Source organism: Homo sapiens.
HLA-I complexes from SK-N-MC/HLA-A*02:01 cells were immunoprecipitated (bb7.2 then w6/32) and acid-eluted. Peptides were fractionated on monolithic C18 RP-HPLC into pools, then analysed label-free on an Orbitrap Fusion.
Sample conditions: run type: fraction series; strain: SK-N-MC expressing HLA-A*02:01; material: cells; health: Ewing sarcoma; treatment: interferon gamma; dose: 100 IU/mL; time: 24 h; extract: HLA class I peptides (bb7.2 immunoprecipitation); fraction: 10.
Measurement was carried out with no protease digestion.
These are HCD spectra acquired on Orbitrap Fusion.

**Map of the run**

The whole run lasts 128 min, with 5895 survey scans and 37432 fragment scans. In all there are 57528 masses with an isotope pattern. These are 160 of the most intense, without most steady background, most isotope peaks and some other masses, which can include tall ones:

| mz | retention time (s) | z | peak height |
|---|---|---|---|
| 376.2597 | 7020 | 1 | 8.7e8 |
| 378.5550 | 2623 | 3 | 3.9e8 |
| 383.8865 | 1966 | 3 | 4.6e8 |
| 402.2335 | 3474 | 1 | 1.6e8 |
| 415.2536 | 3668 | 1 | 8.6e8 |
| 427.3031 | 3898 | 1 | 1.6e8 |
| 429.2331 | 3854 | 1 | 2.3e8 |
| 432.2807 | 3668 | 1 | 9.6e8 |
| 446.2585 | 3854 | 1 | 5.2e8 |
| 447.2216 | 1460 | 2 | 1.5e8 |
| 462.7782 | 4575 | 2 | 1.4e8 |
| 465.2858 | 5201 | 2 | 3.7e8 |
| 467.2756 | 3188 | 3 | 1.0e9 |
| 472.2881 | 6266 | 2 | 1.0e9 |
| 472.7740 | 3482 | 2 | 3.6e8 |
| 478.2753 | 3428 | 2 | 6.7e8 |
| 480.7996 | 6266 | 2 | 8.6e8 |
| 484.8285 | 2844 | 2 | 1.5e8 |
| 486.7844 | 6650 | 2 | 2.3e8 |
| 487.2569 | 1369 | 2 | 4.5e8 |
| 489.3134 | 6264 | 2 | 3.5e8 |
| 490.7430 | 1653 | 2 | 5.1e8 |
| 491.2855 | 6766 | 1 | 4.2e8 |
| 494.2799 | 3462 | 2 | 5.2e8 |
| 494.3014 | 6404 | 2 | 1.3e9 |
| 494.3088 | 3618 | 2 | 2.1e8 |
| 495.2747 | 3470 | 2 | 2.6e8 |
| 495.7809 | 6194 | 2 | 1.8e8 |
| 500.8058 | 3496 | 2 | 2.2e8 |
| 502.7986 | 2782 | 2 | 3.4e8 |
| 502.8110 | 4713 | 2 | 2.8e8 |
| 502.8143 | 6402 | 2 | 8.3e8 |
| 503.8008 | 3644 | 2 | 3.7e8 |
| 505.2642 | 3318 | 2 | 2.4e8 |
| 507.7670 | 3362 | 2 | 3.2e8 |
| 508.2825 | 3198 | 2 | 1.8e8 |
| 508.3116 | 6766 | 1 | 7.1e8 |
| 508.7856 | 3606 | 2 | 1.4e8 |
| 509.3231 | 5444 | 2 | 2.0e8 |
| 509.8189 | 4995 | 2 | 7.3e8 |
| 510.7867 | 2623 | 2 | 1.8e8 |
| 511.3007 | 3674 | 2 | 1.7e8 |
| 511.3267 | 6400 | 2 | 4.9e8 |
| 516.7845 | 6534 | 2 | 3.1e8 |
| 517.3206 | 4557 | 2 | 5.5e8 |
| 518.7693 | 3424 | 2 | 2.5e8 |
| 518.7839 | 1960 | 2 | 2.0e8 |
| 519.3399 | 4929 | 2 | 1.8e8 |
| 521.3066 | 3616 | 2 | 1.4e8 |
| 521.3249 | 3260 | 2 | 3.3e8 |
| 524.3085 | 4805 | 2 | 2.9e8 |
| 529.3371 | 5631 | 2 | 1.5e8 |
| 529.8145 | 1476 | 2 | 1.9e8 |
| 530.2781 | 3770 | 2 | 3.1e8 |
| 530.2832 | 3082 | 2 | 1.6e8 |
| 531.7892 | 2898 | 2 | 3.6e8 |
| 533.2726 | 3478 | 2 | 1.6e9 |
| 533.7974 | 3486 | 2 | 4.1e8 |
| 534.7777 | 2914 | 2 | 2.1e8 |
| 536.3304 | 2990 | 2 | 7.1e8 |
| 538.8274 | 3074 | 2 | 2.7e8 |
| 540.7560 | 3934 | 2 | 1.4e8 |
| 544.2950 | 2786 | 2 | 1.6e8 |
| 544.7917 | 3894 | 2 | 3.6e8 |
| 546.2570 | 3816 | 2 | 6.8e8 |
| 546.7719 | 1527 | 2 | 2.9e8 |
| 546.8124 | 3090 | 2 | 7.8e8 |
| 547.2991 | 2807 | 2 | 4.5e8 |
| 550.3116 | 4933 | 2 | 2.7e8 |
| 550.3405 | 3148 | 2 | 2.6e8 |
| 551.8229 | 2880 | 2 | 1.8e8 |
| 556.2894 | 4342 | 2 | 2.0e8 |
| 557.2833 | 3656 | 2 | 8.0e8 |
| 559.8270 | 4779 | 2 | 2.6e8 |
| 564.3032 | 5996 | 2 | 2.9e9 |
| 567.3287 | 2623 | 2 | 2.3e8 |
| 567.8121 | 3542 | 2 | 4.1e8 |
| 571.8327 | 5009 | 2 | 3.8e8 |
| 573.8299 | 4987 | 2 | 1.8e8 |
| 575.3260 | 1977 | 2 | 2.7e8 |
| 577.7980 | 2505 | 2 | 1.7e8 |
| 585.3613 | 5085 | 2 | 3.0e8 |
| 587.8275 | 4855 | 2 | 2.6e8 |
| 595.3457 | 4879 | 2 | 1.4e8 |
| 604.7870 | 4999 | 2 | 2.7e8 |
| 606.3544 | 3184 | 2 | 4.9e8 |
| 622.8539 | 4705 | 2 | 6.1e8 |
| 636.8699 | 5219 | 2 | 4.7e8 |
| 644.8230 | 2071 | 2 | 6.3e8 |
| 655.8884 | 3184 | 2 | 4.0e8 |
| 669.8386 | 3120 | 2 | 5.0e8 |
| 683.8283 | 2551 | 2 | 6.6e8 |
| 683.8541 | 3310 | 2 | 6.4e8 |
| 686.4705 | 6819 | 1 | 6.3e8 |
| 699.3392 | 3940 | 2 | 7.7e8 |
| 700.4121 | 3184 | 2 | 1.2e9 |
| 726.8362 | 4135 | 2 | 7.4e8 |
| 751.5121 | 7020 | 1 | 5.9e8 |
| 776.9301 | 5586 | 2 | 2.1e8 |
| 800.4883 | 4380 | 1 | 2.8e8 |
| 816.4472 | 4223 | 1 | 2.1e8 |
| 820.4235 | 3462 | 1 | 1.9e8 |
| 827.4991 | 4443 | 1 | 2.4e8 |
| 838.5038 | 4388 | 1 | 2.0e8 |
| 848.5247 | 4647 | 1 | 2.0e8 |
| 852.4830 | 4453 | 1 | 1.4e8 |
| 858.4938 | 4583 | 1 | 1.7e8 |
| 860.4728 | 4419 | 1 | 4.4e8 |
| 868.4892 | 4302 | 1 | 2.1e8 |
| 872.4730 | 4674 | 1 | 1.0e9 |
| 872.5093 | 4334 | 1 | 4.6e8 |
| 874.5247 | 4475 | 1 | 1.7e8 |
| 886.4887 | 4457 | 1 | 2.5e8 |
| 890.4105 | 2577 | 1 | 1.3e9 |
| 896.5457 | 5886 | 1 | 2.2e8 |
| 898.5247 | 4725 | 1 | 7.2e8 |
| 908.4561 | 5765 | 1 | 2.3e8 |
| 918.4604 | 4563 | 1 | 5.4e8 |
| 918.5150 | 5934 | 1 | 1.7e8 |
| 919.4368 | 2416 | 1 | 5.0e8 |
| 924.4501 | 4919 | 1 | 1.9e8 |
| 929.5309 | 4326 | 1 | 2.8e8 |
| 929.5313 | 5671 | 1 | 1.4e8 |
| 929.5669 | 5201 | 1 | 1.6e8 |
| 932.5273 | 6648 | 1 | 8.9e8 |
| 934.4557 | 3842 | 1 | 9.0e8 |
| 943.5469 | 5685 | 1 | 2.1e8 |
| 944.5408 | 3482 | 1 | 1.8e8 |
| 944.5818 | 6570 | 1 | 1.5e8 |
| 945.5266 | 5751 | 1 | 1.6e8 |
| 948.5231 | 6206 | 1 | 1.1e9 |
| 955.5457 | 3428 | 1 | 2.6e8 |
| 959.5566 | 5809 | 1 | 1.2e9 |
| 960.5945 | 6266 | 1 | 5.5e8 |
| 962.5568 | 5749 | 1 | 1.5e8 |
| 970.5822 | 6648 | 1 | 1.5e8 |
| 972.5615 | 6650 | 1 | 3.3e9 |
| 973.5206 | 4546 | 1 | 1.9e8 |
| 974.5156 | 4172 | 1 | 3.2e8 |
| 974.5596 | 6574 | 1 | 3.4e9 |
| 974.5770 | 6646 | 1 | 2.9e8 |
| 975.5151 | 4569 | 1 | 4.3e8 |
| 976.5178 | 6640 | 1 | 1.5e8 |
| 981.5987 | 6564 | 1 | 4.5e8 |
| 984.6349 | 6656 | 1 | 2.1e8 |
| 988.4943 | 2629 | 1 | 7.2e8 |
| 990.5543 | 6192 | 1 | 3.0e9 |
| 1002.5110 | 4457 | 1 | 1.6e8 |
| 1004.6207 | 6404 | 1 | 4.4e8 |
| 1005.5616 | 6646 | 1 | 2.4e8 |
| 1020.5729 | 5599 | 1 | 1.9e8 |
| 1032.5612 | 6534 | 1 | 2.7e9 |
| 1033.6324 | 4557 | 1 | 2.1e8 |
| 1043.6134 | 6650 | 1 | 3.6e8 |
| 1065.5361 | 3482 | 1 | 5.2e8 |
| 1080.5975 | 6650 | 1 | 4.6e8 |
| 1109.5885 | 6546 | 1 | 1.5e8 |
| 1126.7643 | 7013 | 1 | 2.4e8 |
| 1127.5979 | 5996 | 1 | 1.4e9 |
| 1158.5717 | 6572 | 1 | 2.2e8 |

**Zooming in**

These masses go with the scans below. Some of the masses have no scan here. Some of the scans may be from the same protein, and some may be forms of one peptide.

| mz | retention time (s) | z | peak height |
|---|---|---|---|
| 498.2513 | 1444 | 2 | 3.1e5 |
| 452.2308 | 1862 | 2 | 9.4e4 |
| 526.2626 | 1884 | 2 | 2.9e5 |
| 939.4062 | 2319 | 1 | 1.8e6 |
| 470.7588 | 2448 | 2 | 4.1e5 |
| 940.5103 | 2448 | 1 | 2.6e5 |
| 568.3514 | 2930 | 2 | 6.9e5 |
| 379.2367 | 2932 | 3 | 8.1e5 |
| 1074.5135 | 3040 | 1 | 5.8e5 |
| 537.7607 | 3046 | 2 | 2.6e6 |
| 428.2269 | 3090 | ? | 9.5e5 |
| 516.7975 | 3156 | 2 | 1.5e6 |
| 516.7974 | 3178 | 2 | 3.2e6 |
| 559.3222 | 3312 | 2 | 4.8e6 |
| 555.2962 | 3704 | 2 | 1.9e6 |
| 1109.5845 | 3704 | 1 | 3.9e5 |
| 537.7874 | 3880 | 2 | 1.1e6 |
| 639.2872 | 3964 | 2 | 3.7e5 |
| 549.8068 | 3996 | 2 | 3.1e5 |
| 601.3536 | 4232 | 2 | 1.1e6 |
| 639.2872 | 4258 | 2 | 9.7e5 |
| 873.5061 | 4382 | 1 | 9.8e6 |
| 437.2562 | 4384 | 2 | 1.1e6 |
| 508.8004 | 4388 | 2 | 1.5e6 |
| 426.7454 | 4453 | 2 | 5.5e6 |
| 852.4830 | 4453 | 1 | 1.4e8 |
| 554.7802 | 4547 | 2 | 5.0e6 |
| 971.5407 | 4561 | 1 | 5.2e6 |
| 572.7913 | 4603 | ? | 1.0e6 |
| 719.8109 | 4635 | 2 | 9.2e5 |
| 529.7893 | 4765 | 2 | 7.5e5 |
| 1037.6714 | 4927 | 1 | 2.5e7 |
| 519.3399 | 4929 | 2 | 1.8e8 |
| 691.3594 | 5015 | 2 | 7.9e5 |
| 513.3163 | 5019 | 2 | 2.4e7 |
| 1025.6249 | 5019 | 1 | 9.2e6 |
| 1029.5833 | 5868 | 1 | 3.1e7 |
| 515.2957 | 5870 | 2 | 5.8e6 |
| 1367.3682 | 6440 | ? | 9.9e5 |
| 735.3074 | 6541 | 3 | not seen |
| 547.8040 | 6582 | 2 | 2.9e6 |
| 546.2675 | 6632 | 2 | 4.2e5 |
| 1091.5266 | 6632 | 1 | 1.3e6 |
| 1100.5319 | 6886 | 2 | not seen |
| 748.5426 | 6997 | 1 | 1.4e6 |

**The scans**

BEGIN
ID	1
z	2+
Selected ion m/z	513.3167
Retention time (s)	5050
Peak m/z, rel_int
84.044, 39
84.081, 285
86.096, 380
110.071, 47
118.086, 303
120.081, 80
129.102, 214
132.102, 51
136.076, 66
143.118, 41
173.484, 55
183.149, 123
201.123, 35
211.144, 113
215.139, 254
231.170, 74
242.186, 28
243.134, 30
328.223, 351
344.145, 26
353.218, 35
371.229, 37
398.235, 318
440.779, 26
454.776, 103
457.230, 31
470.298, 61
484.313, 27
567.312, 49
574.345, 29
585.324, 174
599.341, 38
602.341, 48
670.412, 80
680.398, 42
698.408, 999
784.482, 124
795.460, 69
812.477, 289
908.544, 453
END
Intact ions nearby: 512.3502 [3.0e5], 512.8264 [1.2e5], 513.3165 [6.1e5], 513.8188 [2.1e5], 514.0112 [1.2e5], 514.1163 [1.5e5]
Sequence: KLEVDIPLV (near certain)
Peak annotations: 84.044 immonium E-H2O, 84.081 immonium K-NH3, 86.096 immonium L/I, 118.086 y1, 183.149 int(IP-CO), 211.144 int(IP), 215.139 int(LE-CO), 231.170 y2, 242.186 b2, 243.134 int(LE), 328.223 y3, 344.145 int(EVD), 353.218 b3-H2O, 371.229 b3, 398.235 b7 2+, 454.776 b8 2+, 457.230 int(LEVD), 470.298 b4, 567.312 b5-H2O, 585.324 b5, 670.412 a6, 680.398 b6-H2O, 698.408 b6, 795.460 b7, 908.544 b8

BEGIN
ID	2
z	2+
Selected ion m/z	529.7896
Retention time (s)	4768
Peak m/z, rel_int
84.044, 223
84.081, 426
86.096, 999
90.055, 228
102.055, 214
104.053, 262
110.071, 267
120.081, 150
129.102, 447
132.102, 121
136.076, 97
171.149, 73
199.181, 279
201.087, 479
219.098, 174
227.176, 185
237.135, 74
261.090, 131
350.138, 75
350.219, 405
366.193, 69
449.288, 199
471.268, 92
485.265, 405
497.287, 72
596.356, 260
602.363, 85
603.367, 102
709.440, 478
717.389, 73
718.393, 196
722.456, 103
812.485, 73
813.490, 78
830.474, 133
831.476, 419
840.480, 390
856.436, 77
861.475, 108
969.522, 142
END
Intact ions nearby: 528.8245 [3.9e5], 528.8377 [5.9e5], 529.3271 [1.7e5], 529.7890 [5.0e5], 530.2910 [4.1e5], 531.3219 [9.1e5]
Sequence: VLHVFIMEA (near certain)
Peak annotations: 84.044 immonium E-H2O, 86.096 immonium L/I, 90.055 y1, 102.055 immonium E, 104.053 immonium M, 110.071 immonium H, 120.081 immonium F, 201.087 y2-H2O, 219.098 y2, 237.135 int(HV), 261.090 int(ME), 350.138 y3, 350.219 b3, 449.288 b4, 485.265 b8 2+, 497.287 int(LHVF), 596.356 b5, 709.440 b6, 812.485 a7, 840.480 b7, 969.522 b8

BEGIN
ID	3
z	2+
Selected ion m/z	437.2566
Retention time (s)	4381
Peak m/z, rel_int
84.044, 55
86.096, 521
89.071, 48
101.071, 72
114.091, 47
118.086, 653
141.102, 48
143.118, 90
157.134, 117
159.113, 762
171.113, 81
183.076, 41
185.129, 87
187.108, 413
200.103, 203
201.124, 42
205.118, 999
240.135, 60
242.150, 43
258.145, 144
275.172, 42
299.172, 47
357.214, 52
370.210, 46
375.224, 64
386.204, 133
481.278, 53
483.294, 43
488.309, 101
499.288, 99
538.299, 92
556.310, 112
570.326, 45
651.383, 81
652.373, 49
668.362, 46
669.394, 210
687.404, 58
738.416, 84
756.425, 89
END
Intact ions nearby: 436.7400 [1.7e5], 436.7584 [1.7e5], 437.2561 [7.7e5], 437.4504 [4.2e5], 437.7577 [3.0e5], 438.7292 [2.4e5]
Sequence: SVAQIGISV (near certain)
Peak annotations: 84.044 immonium Q-NH3, 86.096 immonium L/I, 101.071 immonium Q, 118.086 y1, 143.118 int(VA-CO), 159.113 a2, 171.113 int(VA), 187.108 b2, 200.103 int(AQ), 201.124 int(IS), 205.118 y2, 240.135 b3-H2O, 242.150 int(QI), 258.145 b3, 299.172 int(VAQ), 357.214 y4-H2O, 370.210 int(AQIG), 375.224 y4, 386.204 b4, 481.278 b5-H2O, 488.309 y5, 499.288 b5, 538.299 b6-H2O, 556.310 b6, 651.383 b7-H2O, 652.373 b7-NH3, 669.394 b7, 687.404 y7, 738.416 b8-H2O, 756.425 b8

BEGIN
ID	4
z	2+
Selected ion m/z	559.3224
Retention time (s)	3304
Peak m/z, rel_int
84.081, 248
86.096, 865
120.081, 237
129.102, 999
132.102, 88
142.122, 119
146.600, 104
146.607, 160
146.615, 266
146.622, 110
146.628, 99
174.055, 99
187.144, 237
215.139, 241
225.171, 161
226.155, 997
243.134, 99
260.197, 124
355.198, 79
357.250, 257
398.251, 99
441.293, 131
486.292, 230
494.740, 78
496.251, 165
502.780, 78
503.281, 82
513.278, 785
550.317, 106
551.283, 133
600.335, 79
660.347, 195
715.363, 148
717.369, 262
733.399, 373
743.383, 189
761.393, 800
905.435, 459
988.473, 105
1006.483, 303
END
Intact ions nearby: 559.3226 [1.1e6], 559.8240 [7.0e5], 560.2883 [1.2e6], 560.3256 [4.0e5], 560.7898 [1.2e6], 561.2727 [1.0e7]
Sequence: RIQDFTPKL (near certain)
Peak annotations: 84.081 immonium K-NH3, 86.096 immonium L/I, 120.081 immonium F, 132.102 y1, 260.197 y2, 357.250 y3, 398.251 b3, 496.251 b4-NH3, 513.278 b4, 550.317 precursor-H2O 2+, 660.347 b5, 733.399 a6, 743.383 b6-H2O, 761.393 b6

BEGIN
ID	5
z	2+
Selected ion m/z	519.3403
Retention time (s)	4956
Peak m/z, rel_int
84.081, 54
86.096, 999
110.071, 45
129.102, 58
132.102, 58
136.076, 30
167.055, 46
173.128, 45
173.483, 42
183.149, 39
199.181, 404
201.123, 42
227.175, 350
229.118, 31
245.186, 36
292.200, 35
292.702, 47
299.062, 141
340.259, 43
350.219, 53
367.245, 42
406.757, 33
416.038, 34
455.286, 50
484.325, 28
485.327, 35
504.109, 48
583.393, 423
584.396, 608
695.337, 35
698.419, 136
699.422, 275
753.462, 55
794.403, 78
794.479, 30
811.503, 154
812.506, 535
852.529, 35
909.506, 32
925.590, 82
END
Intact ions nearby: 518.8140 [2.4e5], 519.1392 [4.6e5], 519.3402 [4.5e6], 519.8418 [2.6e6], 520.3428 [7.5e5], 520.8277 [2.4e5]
Sequence: ILIDPIRVV (very likely)
Peak annotations: 86.096 immonium L/I, 199.181 a2, 201.123 int(ID-CO), 227.175 b2, 229.118 int(ID), 292.200 y5 2+, 340.259 b3, 367.245 int(PIR), 455.286 b4, 583.393 y5, 698.419 y6, 794.479 y7-NH3, 811.503 y7

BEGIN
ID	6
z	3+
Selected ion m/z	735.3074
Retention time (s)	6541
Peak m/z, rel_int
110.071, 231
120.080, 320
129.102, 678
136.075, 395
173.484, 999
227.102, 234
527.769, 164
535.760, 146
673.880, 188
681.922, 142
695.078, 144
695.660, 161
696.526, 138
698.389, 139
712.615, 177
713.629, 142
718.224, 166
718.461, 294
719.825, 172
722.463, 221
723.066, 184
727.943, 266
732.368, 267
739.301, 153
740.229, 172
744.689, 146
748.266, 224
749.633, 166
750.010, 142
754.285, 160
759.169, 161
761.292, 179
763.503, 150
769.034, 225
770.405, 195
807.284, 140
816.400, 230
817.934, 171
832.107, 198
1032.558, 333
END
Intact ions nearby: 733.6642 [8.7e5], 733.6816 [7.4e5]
Sequence: no reliable match

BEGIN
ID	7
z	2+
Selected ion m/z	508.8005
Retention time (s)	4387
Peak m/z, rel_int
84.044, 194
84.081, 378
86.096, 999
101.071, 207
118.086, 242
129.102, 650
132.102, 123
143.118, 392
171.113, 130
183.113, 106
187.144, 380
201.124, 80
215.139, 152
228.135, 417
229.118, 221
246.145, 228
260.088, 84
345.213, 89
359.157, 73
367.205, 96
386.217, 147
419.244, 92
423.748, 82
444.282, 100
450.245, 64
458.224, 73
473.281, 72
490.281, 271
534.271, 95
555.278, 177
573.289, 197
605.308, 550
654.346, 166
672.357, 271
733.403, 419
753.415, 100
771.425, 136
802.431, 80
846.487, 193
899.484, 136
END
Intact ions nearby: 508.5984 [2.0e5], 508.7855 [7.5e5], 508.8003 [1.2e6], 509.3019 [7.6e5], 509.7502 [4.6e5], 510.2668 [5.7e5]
Sequence: GLLKDLMRA (near certain)
Peak annotations: 84.081 immonium K-NH3, 86.096 immonium L/I, 143.118 a2, 171.113 b2, 367.205 y6 2+, 423.748 y7 2+, 490.281 y4, 605.308 y5, 733.403 y6, 846.487 y7

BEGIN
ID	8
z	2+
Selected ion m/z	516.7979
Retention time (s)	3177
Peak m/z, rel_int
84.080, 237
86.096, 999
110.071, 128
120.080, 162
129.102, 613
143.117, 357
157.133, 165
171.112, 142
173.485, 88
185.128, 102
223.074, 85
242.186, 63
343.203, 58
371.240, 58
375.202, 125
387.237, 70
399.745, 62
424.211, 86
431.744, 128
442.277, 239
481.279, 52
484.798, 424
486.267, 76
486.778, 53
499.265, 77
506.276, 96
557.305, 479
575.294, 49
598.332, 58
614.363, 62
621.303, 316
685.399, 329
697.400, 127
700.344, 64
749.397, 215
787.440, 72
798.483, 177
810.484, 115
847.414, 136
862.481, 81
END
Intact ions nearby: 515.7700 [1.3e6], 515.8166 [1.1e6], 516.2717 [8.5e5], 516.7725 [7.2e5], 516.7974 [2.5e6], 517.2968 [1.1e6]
Against scan 7, this peptide measures about 15.99 Da heavier. The peaks in common include scan 7's b2. Moved by the same mass, divided by the ion's charge: scan 7's y4 to 506.276, y5 to 621.303, y6 to 749.397, y6 2+ to 375.202, y7 to 862.481.
Sequence: GLLKDLM[Oxidation]RA (near certain)
Peak annotations: 84.080 immonium K-NH3, 86.096 immonium L/I, 143.117 a2, 171.112 b2, 343.203 y6-CH4SO 2+, 375.202 y6 2+, 399.745 y7-CH4SO 2+, 431.744 y7 2+, 442.277 y4-CH4SO, 484.798 precursor-CH4SO 2+, 506.276 y4, 557.305 y5-CH4SO, 621.303 y5, 685.399 y6-CH4SO, 749.397 y6, 787.440 b7, 798.483 y7-CH4SO, 862.481 y7

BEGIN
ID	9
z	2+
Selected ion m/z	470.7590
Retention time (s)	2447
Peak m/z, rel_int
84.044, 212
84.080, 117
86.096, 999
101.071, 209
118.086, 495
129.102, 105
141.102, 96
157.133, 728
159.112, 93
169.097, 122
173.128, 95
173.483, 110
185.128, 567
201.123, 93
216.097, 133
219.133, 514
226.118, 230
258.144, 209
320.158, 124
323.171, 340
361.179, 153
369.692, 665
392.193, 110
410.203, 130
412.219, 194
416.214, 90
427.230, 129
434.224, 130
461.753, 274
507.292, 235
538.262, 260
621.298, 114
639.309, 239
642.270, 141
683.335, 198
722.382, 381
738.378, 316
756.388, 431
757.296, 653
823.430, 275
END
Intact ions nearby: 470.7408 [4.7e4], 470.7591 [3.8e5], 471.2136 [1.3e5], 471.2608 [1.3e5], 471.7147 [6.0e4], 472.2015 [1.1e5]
Sequence: IAPPQSQTV (near certain)
Peak annotations: 84.044 immonium Q-NH3, 86.096 immonium L/I, 101.071 immonium Q, 118.086 y1, 141.102 int(AP-CO), 157.133 a2, 169.097 int(AP), 185.128 b2, 201.123 y2-H2O, 216.097 int(QS), 219.133 y2, 226.118 int(PQ), 323.171 int(PPQ), 410.203 int(PPQS), 416.214 y4-H2O, 434.224 y4, 461.753 precursor-H2O 2+, 507.292 b5, 538.262 int(PPQSQ), 639.309 int(PPQSQT), 722.382 b7, 738.378 y7-H2O, 756.388 y7, 823.430 b8

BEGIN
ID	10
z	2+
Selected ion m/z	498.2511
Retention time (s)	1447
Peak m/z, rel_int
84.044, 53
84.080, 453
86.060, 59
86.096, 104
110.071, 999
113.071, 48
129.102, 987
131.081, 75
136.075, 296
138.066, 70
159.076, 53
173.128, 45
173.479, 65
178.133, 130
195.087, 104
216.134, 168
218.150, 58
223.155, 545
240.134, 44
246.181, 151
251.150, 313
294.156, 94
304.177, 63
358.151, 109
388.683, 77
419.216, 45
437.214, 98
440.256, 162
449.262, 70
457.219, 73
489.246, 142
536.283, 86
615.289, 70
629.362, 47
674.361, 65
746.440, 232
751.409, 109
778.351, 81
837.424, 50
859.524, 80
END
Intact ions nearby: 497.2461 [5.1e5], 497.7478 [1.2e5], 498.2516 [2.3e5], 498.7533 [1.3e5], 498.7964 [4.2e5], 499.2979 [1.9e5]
Sequence: GTYGHVYKA (near certain)
Peak annotations: 84.080 immonium K-NH3, 110.071 immonium H, 131.081 a2, 136.075 immonium Y, 159.076 b2, 218.150 y2, 294.156 int(GHV), 358.151 int(YGH), 419.216 y7 2+, 457.219 int(YGHV), 489.246 precursor-H2O 2+, 615.289 b6, 674.361 y6, 778.351 b7, 837.424 y7
Another precursor seems to contribute: HIADVSKKV (2+), giving 246.181 y2, 251.150 b2, 437.214 b4, 536.283 b5, 746.440 y7, 751.409 b7, 859.524 y8

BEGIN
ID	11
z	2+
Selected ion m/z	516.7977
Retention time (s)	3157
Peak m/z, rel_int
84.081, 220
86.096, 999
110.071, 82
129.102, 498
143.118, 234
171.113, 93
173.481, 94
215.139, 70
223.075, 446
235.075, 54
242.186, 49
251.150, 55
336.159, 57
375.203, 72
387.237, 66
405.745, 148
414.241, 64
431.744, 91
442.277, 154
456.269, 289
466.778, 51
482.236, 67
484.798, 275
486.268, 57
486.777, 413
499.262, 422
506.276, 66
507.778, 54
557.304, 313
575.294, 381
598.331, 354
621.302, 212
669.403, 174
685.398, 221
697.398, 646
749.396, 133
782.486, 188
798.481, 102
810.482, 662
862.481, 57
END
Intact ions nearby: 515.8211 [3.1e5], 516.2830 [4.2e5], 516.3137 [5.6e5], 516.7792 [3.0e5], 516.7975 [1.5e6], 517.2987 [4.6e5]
Same precursor as scan 8 and at about the same time. Shared peaks include that scan's b2, y4, y5, y6, y6 2+, y7 and y7 2+.
Sequence: GLLKDLM[Oxidation]RA (near certain)
Peak annotations: 84.081 immonium K-NH3, 86.096 immonium L/I, 143.118 a2, 171.113 b2, 375.203 y6 2+, 431.744 y7 2+, 442.277 y4-CH4SO, 484.798 precursor-CH4SO 2+, 506.276 y4, 557.304 y5-CH4SO, 621.302 y5, 685.398 y6-CH4SO, 749.396 y6, 798.481 y7-CH4SO, 862.481 y7

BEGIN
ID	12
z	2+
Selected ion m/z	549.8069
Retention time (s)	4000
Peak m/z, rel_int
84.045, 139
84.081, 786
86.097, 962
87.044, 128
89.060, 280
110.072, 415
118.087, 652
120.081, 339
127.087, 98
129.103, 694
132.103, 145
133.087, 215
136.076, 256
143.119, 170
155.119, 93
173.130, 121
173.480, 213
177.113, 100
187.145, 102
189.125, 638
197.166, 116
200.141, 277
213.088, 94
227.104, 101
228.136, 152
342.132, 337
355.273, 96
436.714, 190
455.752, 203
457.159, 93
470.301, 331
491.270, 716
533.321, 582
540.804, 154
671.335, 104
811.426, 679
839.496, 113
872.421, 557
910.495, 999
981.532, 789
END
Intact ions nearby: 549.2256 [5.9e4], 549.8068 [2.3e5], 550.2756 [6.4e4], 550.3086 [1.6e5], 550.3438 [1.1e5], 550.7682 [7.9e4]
Sequence: KLLDPEDVAV (near certain)
Peak annotations: 84.045 immonium E-H2O, 84.081 immonium K-NH3, 86.097 immonium L/I, 118.087 y1, 189.125 y2, 213.088 int(DP), 227.104 int(PE), 342.132 int(DPE), 355.273 b3, 455.752 b8 2+, 457.159 int(DPED), 470.301 b4, 491.270 b9 2+, 540.804 precursor-H2O 2+, 811.426 b7, 910.495 b8, 981.532 b9

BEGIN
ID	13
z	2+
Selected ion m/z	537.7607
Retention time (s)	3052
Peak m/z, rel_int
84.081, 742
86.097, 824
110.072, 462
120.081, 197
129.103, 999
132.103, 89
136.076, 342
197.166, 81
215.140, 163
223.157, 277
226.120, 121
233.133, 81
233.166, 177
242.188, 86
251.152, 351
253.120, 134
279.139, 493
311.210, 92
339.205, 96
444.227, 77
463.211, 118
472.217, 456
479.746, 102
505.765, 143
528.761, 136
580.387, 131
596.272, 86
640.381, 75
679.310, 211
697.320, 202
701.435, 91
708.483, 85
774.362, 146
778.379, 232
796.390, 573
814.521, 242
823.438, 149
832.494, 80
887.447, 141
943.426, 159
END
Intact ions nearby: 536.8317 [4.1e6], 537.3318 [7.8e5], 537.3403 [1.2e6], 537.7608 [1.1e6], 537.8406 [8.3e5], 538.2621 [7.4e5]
Sequence: HLSEETVM[Oxidation]L (near certain)
Peak annotations: 86.097 immonium L/I, 110.072 immonium H, 132.103 y1, 215.140 y2-CH4SO, 223.157 a2, 251.152 b2, 279.139 y2, 463.211 b8-H2O 2+, 472.217 b8 2+, 505.765 precursor-CH4SO 2+, 528.761 precursor-H2O 2+, 596.272 b5, 679.310 b6-H2O, 697.320 b6, 778.379 b7-H2O, 796.390 b7, 943.426 b8

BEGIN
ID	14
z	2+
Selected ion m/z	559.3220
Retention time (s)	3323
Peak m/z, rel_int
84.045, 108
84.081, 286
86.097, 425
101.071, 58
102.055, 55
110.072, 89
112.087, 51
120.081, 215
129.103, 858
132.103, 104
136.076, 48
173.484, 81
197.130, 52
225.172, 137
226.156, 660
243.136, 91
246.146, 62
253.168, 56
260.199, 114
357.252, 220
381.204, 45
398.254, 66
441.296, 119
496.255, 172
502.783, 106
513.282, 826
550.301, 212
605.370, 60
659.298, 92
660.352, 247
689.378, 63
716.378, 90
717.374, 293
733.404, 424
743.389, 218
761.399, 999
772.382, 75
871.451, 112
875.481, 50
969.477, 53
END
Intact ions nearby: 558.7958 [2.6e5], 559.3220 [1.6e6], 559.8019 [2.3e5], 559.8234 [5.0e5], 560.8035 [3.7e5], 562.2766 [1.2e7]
The same precursor as scan 4 and at about the same time. Shared peaks include that scan's b3, b4, b5, b6, y1, y2 and y3.
Sequence: RIQDFTPKL (near certain)
Peak annotations: 84.045 immonium Q-NH3, 84.081 immonium K-NH3, 86.097 immonium L/I, 101.071 immonium Q, 112.087 immonium R-NH3, 120.081 immonium F, 132.103 y1, 226.156 int(PK), 253.168 b2-NH3, 260.199 y2, 357.252 y3, 381.204 b6 2+, 398.254 b3, 496.255 b4-NH3, 513.282 b4, 605.370 y5, 660.352 b5, 733.404 a6, 743.389 b6-H2O, 761.399 b6

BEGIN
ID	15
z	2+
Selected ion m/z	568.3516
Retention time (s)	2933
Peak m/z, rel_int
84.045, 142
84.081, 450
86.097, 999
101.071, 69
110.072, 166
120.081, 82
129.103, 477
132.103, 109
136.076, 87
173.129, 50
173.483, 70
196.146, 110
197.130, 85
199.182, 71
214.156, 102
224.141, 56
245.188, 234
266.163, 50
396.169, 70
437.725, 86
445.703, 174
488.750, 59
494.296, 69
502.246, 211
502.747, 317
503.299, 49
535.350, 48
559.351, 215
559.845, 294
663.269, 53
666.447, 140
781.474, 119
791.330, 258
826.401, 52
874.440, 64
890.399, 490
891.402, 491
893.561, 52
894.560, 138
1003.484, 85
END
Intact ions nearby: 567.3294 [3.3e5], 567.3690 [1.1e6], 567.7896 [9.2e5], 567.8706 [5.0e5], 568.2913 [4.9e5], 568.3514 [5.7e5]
Sequence: QLIDLRHKL (near certain)
Peak annotations: 84.045 immonium Q-NH3, 84.081 immonium K-NH3, 86.097 immonium L/I, 101.071 a1, 110.072 immonium H, 132.103 y1, 214.156 a2, 224.141 b2-H2O, 494.296 b8-NH3 2+, 535.350 y4-H2O, 559.351 precursor-H2O 2+, 559.845 precursor-NH3 2+, 666.447 y5, 781.474 y6, 894.560 y7

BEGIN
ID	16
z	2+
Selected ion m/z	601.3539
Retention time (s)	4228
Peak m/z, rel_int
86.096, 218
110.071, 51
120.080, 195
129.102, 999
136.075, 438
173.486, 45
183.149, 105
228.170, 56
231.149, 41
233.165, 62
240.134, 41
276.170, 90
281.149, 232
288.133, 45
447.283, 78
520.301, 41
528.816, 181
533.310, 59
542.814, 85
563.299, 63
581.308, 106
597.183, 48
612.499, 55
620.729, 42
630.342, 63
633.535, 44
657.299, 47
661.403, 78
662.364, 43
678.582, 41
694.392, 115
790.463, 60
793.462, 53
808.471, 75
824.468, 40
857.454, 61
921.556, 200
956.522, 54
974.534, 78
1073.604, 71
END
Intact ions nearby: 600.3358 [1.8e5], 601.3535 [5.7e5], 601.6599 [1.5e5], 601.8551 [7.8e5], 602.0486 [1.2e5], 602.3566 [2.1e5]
Sequence: KVGTFKFIYV (near certain)
Peak annotations: 86.096 immonium L/I, 120.080 immonium F, 136.075 immonium Y, 228.170 b2, 276.170 int(FK), 281.149 y2, 533.310 b5, 542.814 b9 2+, 661.403 b6, 790.463 b7-H2O, 808.471 b7, 921.556 b8, 956.522 y8-H2O, 974.534 y8, 1073.604 y9

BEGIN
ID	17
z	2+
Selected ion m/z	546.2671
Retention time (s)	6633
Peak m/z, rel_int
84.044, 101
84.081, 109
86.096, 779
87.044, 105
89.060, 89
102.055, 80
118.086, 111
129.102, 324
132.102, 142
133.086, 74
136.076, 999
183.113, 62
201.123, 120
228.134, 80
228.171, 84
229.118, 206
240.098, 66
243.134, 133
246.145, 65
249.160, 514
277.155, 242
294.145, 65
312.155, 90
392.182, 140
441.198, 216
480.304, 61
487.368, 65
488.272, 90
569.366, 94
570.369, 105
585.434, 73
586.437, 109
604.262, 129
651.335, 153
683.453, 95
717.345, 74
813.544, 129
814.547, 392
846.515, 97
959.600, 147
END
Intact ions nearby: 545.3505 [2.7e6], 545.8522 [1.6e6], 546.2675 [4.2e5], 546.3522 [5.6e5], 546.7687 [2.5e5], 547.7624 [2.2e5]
Sequence: [Gln->pyro-Glu]-QSLEYLEQV (near certain)
Peak annotations: 84.044 a1, 86.096 immonium L/I, 102.055 immonium E, 118.086 y1, 136.076 immonium Y, 183.113 int(SL-H2O), 201.123 int(SL), 228.134 y2-H2O, 229.118 y2-NH3, 243.134 int(LE), 246.145 y2, 249.160 int(YL-CO), 277.155 int(YL), 294.145 b3-H2O, 312.155 b3, 441.198 b4, 488.272 y4, 604.262 b5, 651.335 y5, 717.345 b6

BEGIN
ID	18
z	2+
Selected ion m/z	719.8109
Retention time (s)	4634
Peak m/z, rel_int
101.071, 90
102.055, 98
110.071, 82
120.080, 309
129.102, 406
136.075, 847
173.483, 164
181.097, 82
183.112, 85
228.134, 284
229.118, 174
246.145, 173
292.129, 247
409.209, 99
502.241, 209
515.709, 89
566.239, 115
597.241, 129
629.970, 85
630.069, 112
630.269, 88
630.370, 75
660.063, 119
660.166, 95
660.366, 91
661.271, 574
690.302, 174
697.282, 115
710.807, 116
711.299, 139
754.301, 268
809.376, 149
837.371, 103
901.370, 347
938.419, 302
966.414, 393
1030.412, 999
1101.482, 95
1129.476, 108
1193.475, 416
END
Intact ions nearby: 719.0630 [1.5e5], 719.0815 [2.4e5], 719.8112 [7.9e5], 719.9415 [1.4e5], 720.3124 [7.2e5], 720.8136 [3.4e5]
Sequence: RM[Oxidation]FDMGFEYQV (very likely)
Peak annotations: 101.071 immonium Q, 102.055 immonium E, 120.080 immonium F, 136.075 immonium Y, 228.134 y2-H2O, 229.118 y2-NH3, 246.145 y2, 292.129 int(YQ), 409.209 y3, 502.241 b4-CH4SO, 515.709 b8 2+, 566.239 b4, 597.241 b9 2+, 661.271 b10 2+, 690.302 b6-CH4SO, 697.282 b5, 710.807 precursor-H2O 2+, 711.299 precursor-NH3 2+, 754.301 b6, 837.371 b7-CH4SO, 901.370 b7, 966.414 b8-CH4SO, 1030.412 b8, 1129.476 b9-CH4SO, 1193.475 b9

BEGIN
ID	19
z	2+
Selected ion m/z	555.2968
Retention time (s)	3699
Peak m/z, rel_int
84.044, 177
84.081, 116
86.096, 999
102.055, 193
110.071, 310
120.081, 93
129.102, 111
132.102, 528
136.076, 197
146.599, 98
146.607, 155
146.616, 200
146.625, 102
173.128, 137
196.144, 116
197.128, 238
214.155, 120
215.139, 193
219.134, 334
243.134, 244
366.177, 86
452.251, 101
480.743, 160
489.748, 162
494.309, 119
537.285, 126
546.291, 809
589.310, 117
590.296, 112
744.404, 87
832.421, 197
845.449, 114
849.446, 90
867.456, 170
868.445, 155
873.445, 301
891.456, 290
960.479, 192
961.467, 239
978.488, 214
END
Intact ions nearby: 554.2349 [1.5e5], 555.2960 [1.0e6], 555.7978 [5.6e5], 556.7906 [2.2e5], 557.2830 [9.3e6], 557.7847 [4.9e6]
Sequence: ELLRYSESL (very likely)
Peak annotations: 84.044 immonium E-H2O, 86.096 immonium L/I, 102.055 a1, 132.102 y1, 136.076 immonium Y, 215.139 a2, 219.134 y2, 243.134 b2, 480.743 b8-H2O 2+, 489.748 b8 2+, 494.309 b4-H2O, 546.291 precursor-H2O 2+, 744.404 b6-H2O, 849.446 y7-H2O, 867.456 y7, 873.445 b7-H2O, 891.456 b7, 960.479 b8-H2O, 961.467 b8-NH3, 978.488 b8

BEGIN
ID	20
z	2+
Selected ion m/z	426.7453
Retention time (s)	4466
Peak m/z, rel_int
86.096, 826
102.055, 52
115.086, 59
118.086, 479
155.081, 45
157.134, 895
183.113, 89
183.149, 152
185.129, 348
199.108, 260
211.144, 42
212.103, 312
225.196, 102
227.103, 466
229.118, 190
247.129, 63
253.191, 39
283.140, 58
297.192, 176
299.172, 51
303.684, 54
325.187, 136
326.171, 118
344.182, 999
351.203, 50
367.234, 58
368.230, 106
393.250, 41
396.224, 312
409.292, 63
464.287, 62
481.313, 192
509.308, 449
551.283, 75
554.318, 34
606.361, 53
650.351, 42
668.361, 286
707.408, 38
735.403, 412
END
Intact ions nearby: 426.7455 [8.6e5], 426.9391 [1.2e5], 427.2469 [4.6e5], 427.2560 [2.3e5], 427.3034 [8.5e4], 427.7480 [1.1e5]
Sequence: IAGPGLPDL (very likely)
Peak annotations: 86.096 immonium L/I, 155.081 int(GP), 157.134 a2, 183.149 int(LP-CO), 185.129 b2, 211.144 int(LP), 212.103 int(GPG), 229.118 y2-H2O, 247.129 y2, 283.140 int(AGPG), 325.187 int(GPGL), 326.171 y3-H2O, 344.182 y3, 368.230 a5, 396.224 b5, 481.313 a6, 509.308 b6, 606.361 b7, 650.351 y7-H2O, 668.361 y7

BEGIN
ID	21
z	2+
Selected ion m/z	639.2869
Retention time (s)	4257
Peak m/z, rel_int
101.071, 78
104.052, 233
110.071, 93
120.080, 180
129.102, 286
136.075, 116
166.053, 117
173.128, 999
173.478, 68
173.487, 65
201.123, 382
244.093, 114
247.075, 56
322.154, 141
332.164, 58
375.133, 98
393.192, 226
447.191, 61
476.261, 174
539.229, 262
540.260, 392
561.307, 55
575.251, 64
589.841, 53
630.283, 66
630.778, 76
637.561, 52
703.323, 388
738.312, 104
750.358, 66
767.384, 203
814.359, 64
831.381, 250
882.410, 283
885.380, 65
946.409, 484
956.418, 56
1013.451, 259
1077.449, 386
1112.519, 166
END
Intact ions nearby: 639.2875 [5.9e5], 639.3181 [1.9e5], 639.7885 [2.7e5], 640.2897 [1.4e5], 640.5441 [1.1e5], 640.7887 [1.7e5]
Sequence: SLMDQYFARM[Oxidation] (near certain)
Peak annotations: 101.071 immonium Q, 104.052 immonium M, 120.080 immonium F, 136.075 immonium Y, 166.053 y1, 173.128 a2, 201.123 b2, 244.093 int(DQ), 247.075 int(MD), 322.154 y2, 332.164 b3, 375.133 int(MDQ), 393.192 y3, 447.191 b4, 476.261 y4-CH4SO, 539.229 y8 2+, 540.260 y4, 575.251 b5, 630.283 precursor-H2O 2+, 630.778 precursor-NH3 2+, 703.323 y5, 738.312 b6, 767.384 y6-CH4SO, 814.359 y6-NH3, 831.381 y6, 882.410 y7-CH4SO, 885.380 b7, 946.409 y7, 956.418 b8, 1013.451 y8-CH4SO, 1077.449 y8, 1112.519 b9

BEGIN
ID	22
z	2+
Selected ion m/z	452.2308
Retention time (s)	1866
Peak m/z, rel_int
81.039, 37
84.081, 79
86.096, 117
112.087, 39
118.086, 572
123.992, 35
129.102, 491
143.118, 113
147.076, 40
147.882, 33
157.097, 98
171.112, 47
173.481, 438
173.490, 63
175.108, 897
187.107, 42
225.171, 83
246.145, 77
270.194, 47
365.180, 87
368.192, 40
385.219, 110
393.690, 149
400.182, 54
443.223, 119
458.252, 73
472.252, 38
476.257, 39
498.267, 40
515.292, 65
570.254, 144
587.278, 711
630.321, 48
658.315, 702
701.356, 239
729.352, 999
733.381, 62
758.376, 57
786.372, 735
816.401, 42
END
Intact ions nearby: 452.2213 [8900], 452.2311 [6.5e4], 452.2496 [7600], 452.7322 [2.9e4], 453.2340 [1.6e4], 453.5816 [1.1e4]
Sequence: RLDSDAAGV (near certain)
Peak annotations: 86.096 immonium L/I, 112.087 immonium R-NH3, 118.086 y1, 157.097 y2-H2O, 175.108 y2, 246.145 y3, 270.194 b2, 365.180 b7 2+, 368.192 b3-NH3, 385.219 b3, 393.690 b8 2+, 443.223 precursor-H2O 2+, 472.252 b4, 570.254 b5-NH3, 587.278 b5, 630.321 a6, 658.315 b6, 701.356 a7, 729.352 b7, 758.376 a8, 786.372 b8

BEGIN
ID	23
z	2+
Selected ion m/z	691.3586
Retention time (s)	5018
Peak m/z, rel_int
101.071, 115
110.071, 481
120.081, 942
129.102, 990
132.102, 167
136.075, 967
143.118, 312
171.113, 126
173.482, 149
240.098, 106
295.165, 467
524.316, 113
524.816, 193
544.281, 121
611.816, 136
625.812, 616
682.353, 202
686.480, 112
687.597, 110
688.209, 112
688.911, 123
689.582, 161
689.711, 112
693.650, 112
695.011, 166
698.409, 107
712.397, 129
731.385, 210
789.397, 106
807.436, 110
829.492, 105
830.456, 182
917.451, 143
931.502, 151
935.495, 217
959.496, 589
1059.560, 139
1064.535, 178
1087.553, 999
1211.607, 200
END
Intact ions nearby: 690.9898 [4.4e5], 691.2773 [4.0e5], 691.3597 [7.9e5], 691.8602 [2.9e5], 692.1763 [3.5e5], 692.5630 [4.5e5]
Sequence: GLFEQRVEQYL (near certain)
Peak annotations: 101.071 immonium Q, 120.081 immonium F, 132.102 y1, 136.075 immonium Y, 143.118 a2, 171.113 b2, 295.165 y2, 544.281 b9 2+, 625.812 b10 2+, 682.353 precursor-H2O 2+, 731.385 b6, 807.436 y6, 830.456 b7, 931.502 a8, 935.495 y7, 959.496 b8, 1059.560 a9, 1064.535 y8, 1087.553 b9, 1211.607 y9

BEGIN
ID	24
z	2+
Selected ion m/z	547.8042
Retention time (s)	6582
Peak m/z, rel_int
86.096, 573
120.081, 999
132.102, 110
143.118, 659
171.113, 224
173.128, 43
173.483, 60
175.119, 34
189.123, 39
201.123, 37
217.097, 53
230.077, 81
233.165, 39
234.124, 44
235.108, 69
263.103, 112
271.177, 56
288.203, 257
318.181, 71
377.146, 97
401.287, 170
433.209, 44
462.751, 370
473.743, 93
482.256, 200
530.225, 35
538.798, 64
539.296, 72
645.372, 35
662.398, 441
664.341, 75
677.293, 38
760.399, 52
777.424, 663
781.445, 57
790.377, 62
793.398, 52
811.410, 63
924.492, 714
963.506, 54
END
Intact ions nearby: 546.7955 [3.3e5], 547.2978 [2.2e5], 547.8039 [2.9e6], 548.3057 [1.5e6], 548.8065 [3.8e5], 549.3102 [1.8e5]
Sequence: GLFDNFLRL (near certain)
Peak annotations: 86.096 immonium L/I, 120.081 immonium F, 132.102 y1, 143.118 a2, 171.113 b2, 230.077 int(DN), 235.108 int(FD-CO), 263.103 int(FD), 271.177 y2-NH3, 288.203 y2, 318.181 b3, 377.146 int(FDN), 401.287 y3, 433.209 b4, 462.751 y7 2+, 473.743 b8-NH3 2+, 482.256 b8 2+, 530.225 b5-NH3, 538.798 precursor-H2O 2+, 539.296 precursor-NH3 2+, 645.372 y5-NH3, 662.398 y5, 677.293 b6-NH3, 760.399 y6-NH3, 777.424 y6, 790.377 b7-NH3, 924.492 y7, 963.506 b8

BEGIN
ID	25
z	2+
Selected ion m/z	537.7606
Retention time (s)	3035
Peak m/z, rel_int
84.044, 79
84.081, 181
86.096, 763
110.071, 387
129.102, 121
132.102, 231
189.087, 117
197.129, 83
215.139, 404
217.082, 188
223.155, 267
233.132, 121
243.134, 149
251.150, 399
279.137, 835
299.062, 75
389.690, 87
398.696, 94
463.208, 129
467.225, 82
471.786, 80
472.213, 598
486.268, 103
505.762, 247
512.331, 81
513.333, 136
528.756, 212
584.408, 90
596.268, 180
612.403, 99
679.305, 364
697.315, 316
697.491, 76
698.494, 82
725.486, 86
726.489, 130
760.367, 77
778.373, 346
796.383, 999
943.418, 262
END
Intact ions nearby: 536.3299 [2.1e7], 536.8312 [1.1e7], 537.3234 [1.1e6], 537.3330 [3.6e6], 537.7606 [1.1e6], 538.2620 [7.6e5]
Same precursor as scan 13 and at about the same time. Shared peaks include that scan's b2, b5, b6, b7, b8, b8 2+, y1 and y2.
Sequence: HLSEETVM[Oxidation]L (near certain)
Peak annotations: 84.044 immonium E-H2O, 86.096 immonium L/I, 110.071 immonium H, 132.102 y1, 189.087 int(SE-CO), 215.139 y2-CH4SO, 217.082 int(SE), 223.155 a2, 251.150 b2, 279.137 y2, 389.690 b7-H2O 2+, 398.696 b7 2+, 463.208 b8-H2O 2+, 467.225 b4, 472.213 b8 2+, 505.762 precursor-CH4SO 2+, 528.756 precursor-H2O 2+, 596.268 b5, 679.305 b6-H2O, 697.315 b6, 778.373 b7-H2O, 796.383 b7, 943.418 b8

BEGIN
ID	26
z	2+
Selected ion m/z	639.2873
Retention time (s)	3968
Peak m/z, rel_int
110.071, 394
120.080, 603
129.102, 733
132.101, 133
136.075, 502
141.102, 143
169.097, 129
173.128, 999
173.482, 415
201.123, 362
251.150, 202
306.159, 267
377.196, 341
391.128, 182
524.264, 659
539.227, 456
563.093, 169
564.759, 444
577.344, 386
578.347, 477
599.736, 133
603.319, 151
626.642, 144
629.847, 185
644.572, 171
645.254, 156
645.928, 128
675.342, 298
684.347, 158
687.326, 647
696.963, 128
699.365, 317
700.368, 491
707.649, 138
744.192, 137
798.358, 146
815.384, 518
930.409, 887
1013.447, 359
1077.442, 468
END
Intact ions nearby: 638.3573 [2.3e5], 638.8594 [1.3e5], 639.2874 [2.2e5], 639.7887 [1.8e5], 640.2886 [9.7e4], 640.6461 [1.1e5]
The same precursor as scan 21, but 5 min earlier. A modification may sit on another residue here, which would move the fragments between the two sites. Recurring here: scan 21's b2, y8 and y8 2+.
Sequence: SLM[Oxidation]DQYFARM (near certain)
Peak annotations: 120.080 immonium F, 136.075 immonium Y, 173.128 a2, 201.123 b2, 306.159 y2, 377.196 y3, 391.128 int(M[Oxidation]DQ), 524.264 y4, 539.227 y8 2+, 564.759 b9 2+, 687.326 y5, 798.358 y6-NH3, 815.384 y6, 930.409 y7, 1013.447 y8-CH4SO, 1077.442 y8

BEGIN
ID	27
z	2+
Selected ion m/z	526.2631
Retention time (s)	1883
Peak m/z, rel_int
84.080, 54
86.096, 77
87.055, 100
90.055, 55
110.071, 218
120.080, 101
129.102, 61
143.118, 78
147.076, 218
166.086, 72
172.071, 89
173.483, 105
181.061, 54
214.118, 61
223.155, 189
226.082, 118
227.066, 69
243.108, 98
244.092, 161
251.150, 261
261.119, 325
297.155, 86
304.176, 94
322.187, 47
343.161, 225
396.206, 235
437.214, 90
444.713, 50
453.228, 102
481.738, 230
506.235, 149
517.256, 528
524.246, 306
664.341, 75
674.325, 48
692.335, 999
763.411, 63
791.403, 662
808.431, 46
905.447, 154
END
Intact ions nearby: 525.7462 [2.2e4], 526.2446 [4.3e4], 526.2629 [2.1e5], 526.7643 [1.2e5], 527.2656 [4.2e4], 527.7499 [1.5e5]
Sequence: HLADSPAVNGA (near certain)
Peak annotations: 86.096 immonium L/I, 87.055 immonium N, 90.055 y1, 110.071 immonium H, 147.076 y2, 172.071 int(NG), 214.118 int(VN), 223.155 a2, 243.108 y3-H2O, 244.092 y3-NH3, 251.150 b2, 261.119 y3, 304.176 b3-H2O, 322.187 b3, 343.161 y4-NH3, 396.206 b8 2+, 437.214 b4, 444.713 b9-NH3 2+, 453.228 b9 2+, 481.738 b10 2+, 506.235 b5-H2O, 517.256 precursor-H2O 2+, 524.246 b5, 664.341 a7, 674.325 b7-H2O, 692.335 b7, 763.411 a8, 791.403 b8, 905.447 b9

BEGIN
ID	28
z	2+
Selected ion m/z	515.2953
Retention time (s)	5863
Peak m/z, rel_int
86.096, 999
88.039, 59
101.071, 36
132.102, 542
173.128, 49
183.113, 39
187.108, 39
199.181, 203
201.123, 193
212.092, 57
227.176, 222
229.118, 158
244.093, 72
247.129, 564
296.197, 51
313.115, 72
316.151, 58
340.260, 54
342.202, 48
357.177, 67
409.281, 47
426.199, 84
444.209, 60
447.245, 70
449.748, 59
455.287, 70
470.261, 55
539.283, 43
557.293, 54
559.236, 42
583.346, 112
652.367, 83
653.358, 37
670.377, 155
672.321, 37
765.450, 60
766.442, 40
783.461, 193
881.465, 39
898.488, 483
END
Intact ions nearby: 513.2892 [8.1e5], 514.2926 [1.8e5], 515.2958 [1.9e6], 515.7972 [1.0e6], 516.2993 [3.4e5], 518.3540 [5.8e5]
Sequence: ILLDQSLDL (near certain)
Peak annotations: 86.096 immonium L/I, 88.039 immonium D, 101.071 immonium Q, 132.102 y1, 173.128 int(SL-CO), 183.113 int(SL-H2O), 199.181 a2, 201.123 int(SL), 227.176 b2, 229.118 y2-H2O, 244.093 int(DQ), 247.129 y2, 316.151 int(SLD), 340.260 b3, 342.202 y3-H2O, 357.177 int(LDQ), 444.209 int(LDQS), 447.245 y4, 455.287 b4, 470.261 int(LLDQ), 557.293 y5-H2O, 583.346 b5, 652.367 b6-H2O, 670.377 b6, 672.321 y6-H2O, 765.450 b7-H2O, 766.442 b7-NH3, 783.461 b7, 881.465 b8-NH3, 898.488 b8

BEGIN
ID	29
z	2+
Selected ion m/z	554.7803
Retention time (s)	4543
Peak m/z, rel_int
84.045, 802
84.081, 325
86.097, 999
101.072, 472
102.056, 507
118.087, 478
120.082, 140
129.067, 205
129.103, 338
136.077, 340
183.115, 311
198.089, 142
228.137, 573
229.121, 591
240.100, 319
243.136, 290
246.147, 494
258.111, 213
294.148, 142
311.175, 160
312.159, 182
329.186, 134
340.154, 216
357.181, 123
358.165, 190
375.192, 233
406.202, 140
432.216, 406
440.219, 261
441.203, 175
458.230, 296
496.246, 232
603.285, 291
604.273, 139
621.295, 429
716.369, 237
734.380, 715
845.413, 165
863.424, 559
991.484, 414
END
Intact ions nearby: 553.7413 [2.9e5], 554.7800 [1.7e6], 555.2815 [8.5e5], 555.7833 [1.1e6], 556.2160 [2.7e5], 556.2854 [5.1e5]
Relative to scan 17, this peptide measures about 17.03 Da heavier. Shared peaks include that scan's y1 and y2. Moved by the same mass: scan 17's b3 to 329.186, b4 to 458.230, b5 to 621.295, b6 to 734.380.
Sequence: QSLEYLEQV (near certain)
Peak annotations: 84.045 immonium E-H2O, 86.097 immonium L/I, 101.072 a1, 102.056 immonium E, 118.087 y1, 136.077 immonium Y, 198.089 b2-H2O, 228.137 y2-H2O, 229.121 y2-NH3, 240.100 int(EQ-H2O), 243.136 int(LE), 246.147 y2, 258.111 int(EQ), 311.175 b3-H2O, 312.159 b3-NH3, 329.186 b3, 357.181 y3-H2O, 358.165 y3-NH3, 375.192 y3, 406.202 int(LEY), 440.219 b4-H2O, 441.203 b4-NH3, 458.230 b4, 603.285 b5-H2O, 604.273 b5-NH3, 621.295 b5, 716.369 b6-H2O, 734.380 b6, 845.413 b7-H2O, 863.424 b7, 991.484 b8

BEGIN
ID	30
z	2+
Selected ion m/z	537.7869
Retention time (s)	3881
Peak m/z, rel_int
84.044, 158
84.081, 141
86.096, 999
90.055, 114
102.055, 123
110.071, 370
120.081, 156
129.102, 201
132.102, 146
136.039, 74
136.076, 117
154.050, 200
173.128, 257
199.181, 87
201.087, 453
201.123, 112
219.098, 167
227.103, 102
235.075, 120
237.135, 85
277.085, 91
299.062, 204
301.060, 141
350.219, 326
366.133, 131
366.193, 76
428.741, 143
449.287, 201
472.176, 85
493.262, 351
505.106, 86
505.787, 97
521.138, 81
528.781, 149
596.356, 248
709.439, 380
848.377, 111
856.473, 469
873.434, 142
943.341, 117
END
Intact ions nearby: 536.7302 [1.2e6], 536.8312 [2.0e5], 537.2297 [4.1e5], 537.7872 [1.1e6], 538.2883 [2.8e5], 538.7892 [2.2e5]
Against scan 2, the neutral mass is about 15.99 Da heavier. Shared peaks include that scan's b3, b4, b5, b6, y1 and y2. Shifted by that mass, divided by the ion's charge: that scan's b7 to 856.473, b8 2+ to 493.262, y3 to 366.133.
Sequence: VLHVFIM[Oxidation]EA (near certain)
Peak annotations: 84.044 immonium E-H2O, 86.096 immonium L/I, 90.055 y1, 102.055 immonium E, 110.071 immonium H, 120.081 immonium F, 201.087 y2-H2O, 219.098 y2, 237.135 int(HV), 277.085 int(M[Oxidation]E), 350.219 b3, 366.133 y3, 428.741 b7 2+, 449.287 b4, 493.262 b8 2+, 505.787 precursor-CH4SO 2+, 528.781 precursor-H2O 2+, 596.356 b5, 709.439 b6, 856.473 b7

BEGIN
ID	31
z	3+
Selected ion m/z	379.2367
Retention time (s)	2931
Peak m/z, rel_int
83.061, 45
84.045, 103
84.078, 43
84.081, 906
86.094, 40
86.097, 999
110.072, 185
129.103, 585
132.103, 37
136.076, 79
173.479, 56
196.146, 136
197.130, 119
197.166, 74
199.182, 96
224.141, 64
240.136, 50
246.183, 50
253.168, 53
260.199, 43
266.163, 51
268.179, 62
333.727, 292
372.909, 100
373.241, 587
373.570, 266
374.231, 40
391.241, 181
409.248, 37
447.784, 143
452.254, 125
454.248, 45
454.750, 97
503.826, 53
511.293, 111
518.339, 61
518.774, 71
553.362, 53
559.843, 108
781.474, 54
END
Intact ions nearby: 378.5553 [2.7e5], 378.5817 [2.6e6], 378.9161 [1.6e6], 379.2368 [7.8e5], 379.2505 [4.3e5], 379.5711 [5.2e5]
Sequence: QLIDLRHKL (near certain)
Peak annotations: 84.045 immonium Q-NH3, 84.081 immonium K-NH3, 86.097 immonium L/I, 110.072 immonium H, 132.103 y1, 224.141 b2-H2O, 260.199 y2, 333.727 y5 2+, 391.241 y6 2+, 447.784 y7 2+, 452.254 b4-H2O, 553.362 y4, 781.474 y6

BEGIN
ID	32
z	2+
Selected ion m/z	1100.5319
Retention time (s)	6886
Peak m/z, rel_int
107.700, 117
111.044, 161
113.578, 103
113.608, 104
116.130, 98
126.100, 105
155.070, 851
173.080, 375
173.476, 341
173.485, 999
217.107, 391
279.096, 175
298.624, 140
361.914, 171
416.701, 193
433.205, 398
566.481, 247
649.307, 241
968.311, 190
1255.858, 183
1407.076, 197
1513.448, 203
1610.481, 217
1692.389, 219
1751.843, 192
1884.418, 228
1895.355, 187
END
Sequence: none found

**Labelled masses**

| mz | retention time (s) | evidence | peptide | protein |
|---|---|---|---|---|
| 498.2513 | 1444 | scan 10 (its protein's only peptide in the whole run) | GTYGHVYKA | CDK8 (or a close relative) (rests on one peptide) |
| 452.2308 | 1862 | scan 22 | RLDSDAAGV | POLR1F |
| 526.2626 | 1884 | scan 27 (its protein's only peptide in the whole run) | HLADSPAVNGA | BCL2L1 (rests on one peptide) |
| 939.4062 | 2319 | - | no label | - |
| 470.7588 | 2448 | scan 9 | IAPPQSQTV | RINT1 |
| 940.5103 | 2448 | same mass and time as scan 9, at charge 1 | IAPPQSQTV | RINT1 |
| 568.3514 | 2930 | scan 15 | QLIDLRHKL | DDX42 |
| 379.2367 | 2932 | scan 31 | QLIDLRHKL | DDX42 |
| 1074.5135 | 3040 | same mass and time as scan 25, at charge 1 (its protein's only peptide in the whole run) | HLSEETVM[Oxidation]L | MB21D2 (rests on one peptide) |
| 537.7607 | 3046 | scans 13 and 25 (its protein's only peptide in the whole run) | HLSEETVM[Oxidation]L | MB21D2 (rests on one peptide) |
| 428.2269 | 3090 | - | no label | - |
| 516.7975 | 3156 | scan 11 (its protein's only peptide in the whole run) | GLLKDLM[Oxidation]RA | DDX46 (rests on one peptide) |
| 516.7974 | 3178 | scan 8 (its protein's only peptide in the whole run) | GLLKDLM[Oxidation]RA | DDX46 (rests on one peptide) |
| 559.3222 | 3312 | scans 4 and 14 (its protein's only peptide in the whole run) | RIQDFTPKL | FHIP2A (rests on one peptide) |
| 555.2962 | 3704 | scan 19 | ELLRYSESL | POLR1F |
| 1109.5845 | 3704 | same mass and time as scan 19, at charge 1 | ELLRYSESL | POLR1F |
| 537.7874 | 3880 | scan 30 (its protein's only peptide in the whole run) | VLHVFIM[Oxidation]EA | GPAM (rests on one peptide) |
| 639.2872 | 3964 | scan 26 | SLM[Oxidation]DQYFARM | EIF4G2 |
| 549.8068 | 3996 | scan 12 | KLLDPEDVAV | UTRN |
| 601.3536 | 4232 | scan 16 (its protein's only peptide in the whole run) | KVGTFKFIYV | SASH1 (rests on one peptide) |
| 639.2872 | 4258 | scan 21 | SLMDQYFARM[Oxidation] | EIF4G2 |
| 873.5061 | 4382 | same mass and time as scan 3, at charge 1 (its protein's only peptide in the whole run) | SVAQIGISV | HIKESHI (rests on one peptide) |
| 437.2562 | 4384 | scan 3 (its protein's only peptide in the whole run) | SVAQIGISV | HIKESHI (rests on one peptide) |
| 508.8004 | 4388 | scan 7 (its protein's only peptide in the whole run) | GLLKDLMRA | DDX46 (rests on one peptide) |
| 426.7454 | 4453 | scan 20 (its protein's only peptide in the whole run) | IAGPGLPDL | TOMT (rests on one peptide) |
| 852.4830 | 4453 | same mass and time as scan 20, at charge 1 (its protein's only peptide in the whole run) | IAGPGLPDL | TOMT (rests on one peptide) |
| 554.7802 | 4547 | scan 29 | QSLEYLEQV | GTPBP4 |
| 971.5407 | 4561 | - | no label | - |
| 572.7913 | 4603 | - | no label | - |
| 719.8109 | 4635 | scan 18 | RM[Oxidation]FDMGFEYQV | DDX42 |
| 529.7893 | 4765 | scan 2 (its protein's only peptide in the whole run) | VLHVFIMEA | GPAM (rests on one peptide) |
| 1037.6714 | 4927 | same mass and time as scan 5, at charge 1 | ILIDPIRVV | DDX42 |
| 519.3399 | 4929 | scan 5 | ILIDPIRVV | DDX42 |
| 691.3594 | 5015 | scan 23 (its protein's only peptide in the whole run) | GLFEQRVEQYL | DENND2B (rests on one peptide) |
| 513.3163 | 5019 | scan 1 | KLEVDIPLV | EIF4G2 |
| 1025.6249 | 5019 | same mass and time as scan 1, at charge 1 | KLEVDIPLV | EIF4G2 |
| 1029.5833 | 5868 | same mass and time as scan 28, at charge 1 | ILLDQSLDL | NUP188 |
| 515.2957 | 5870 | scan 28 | ILLDQSLDL | NUP188 |
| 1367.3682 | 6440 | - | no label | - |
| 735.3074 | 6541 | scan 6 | no label | - |
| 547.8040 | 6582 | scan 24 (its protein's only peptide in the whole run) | GLFDNFLRL | CHTF18 (rests on one peptide) |
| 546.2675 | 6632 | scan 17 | [Gln->pyro-Glu]-QSLEYLEQV | GTPBP4 |
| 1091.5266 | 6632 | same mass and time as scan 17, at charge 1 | [Gln->pyro-Glu]-QSLEYLEQV | GTPBP4 |
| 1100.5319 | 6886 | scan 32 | no label | - |
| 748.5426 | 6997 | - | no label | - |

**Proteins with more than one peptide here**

- Scans 1, 21 and 26: 2 peptides of Eukaryotic translation initiation factor 4 gamma 2 (EIF4G2, P78344). These scans cover residues 272-281 and 631-639 of its 907 residues.
- Scans 5, 15, 18 and 31: 3 peptides of ATP-dependent RNA helicase DDX42 (DDX42, Q86XP3). These scans cover residues 231-239, 411-421 and 452-460 of its 938 residues.
- Scans 19 and 22: 2 peptides of DNA-directed RNA polymerase I subunit RPA43 (POLR1F, Q3B726). These scans cover residues 78-86 and 183-191 of its 338 residues.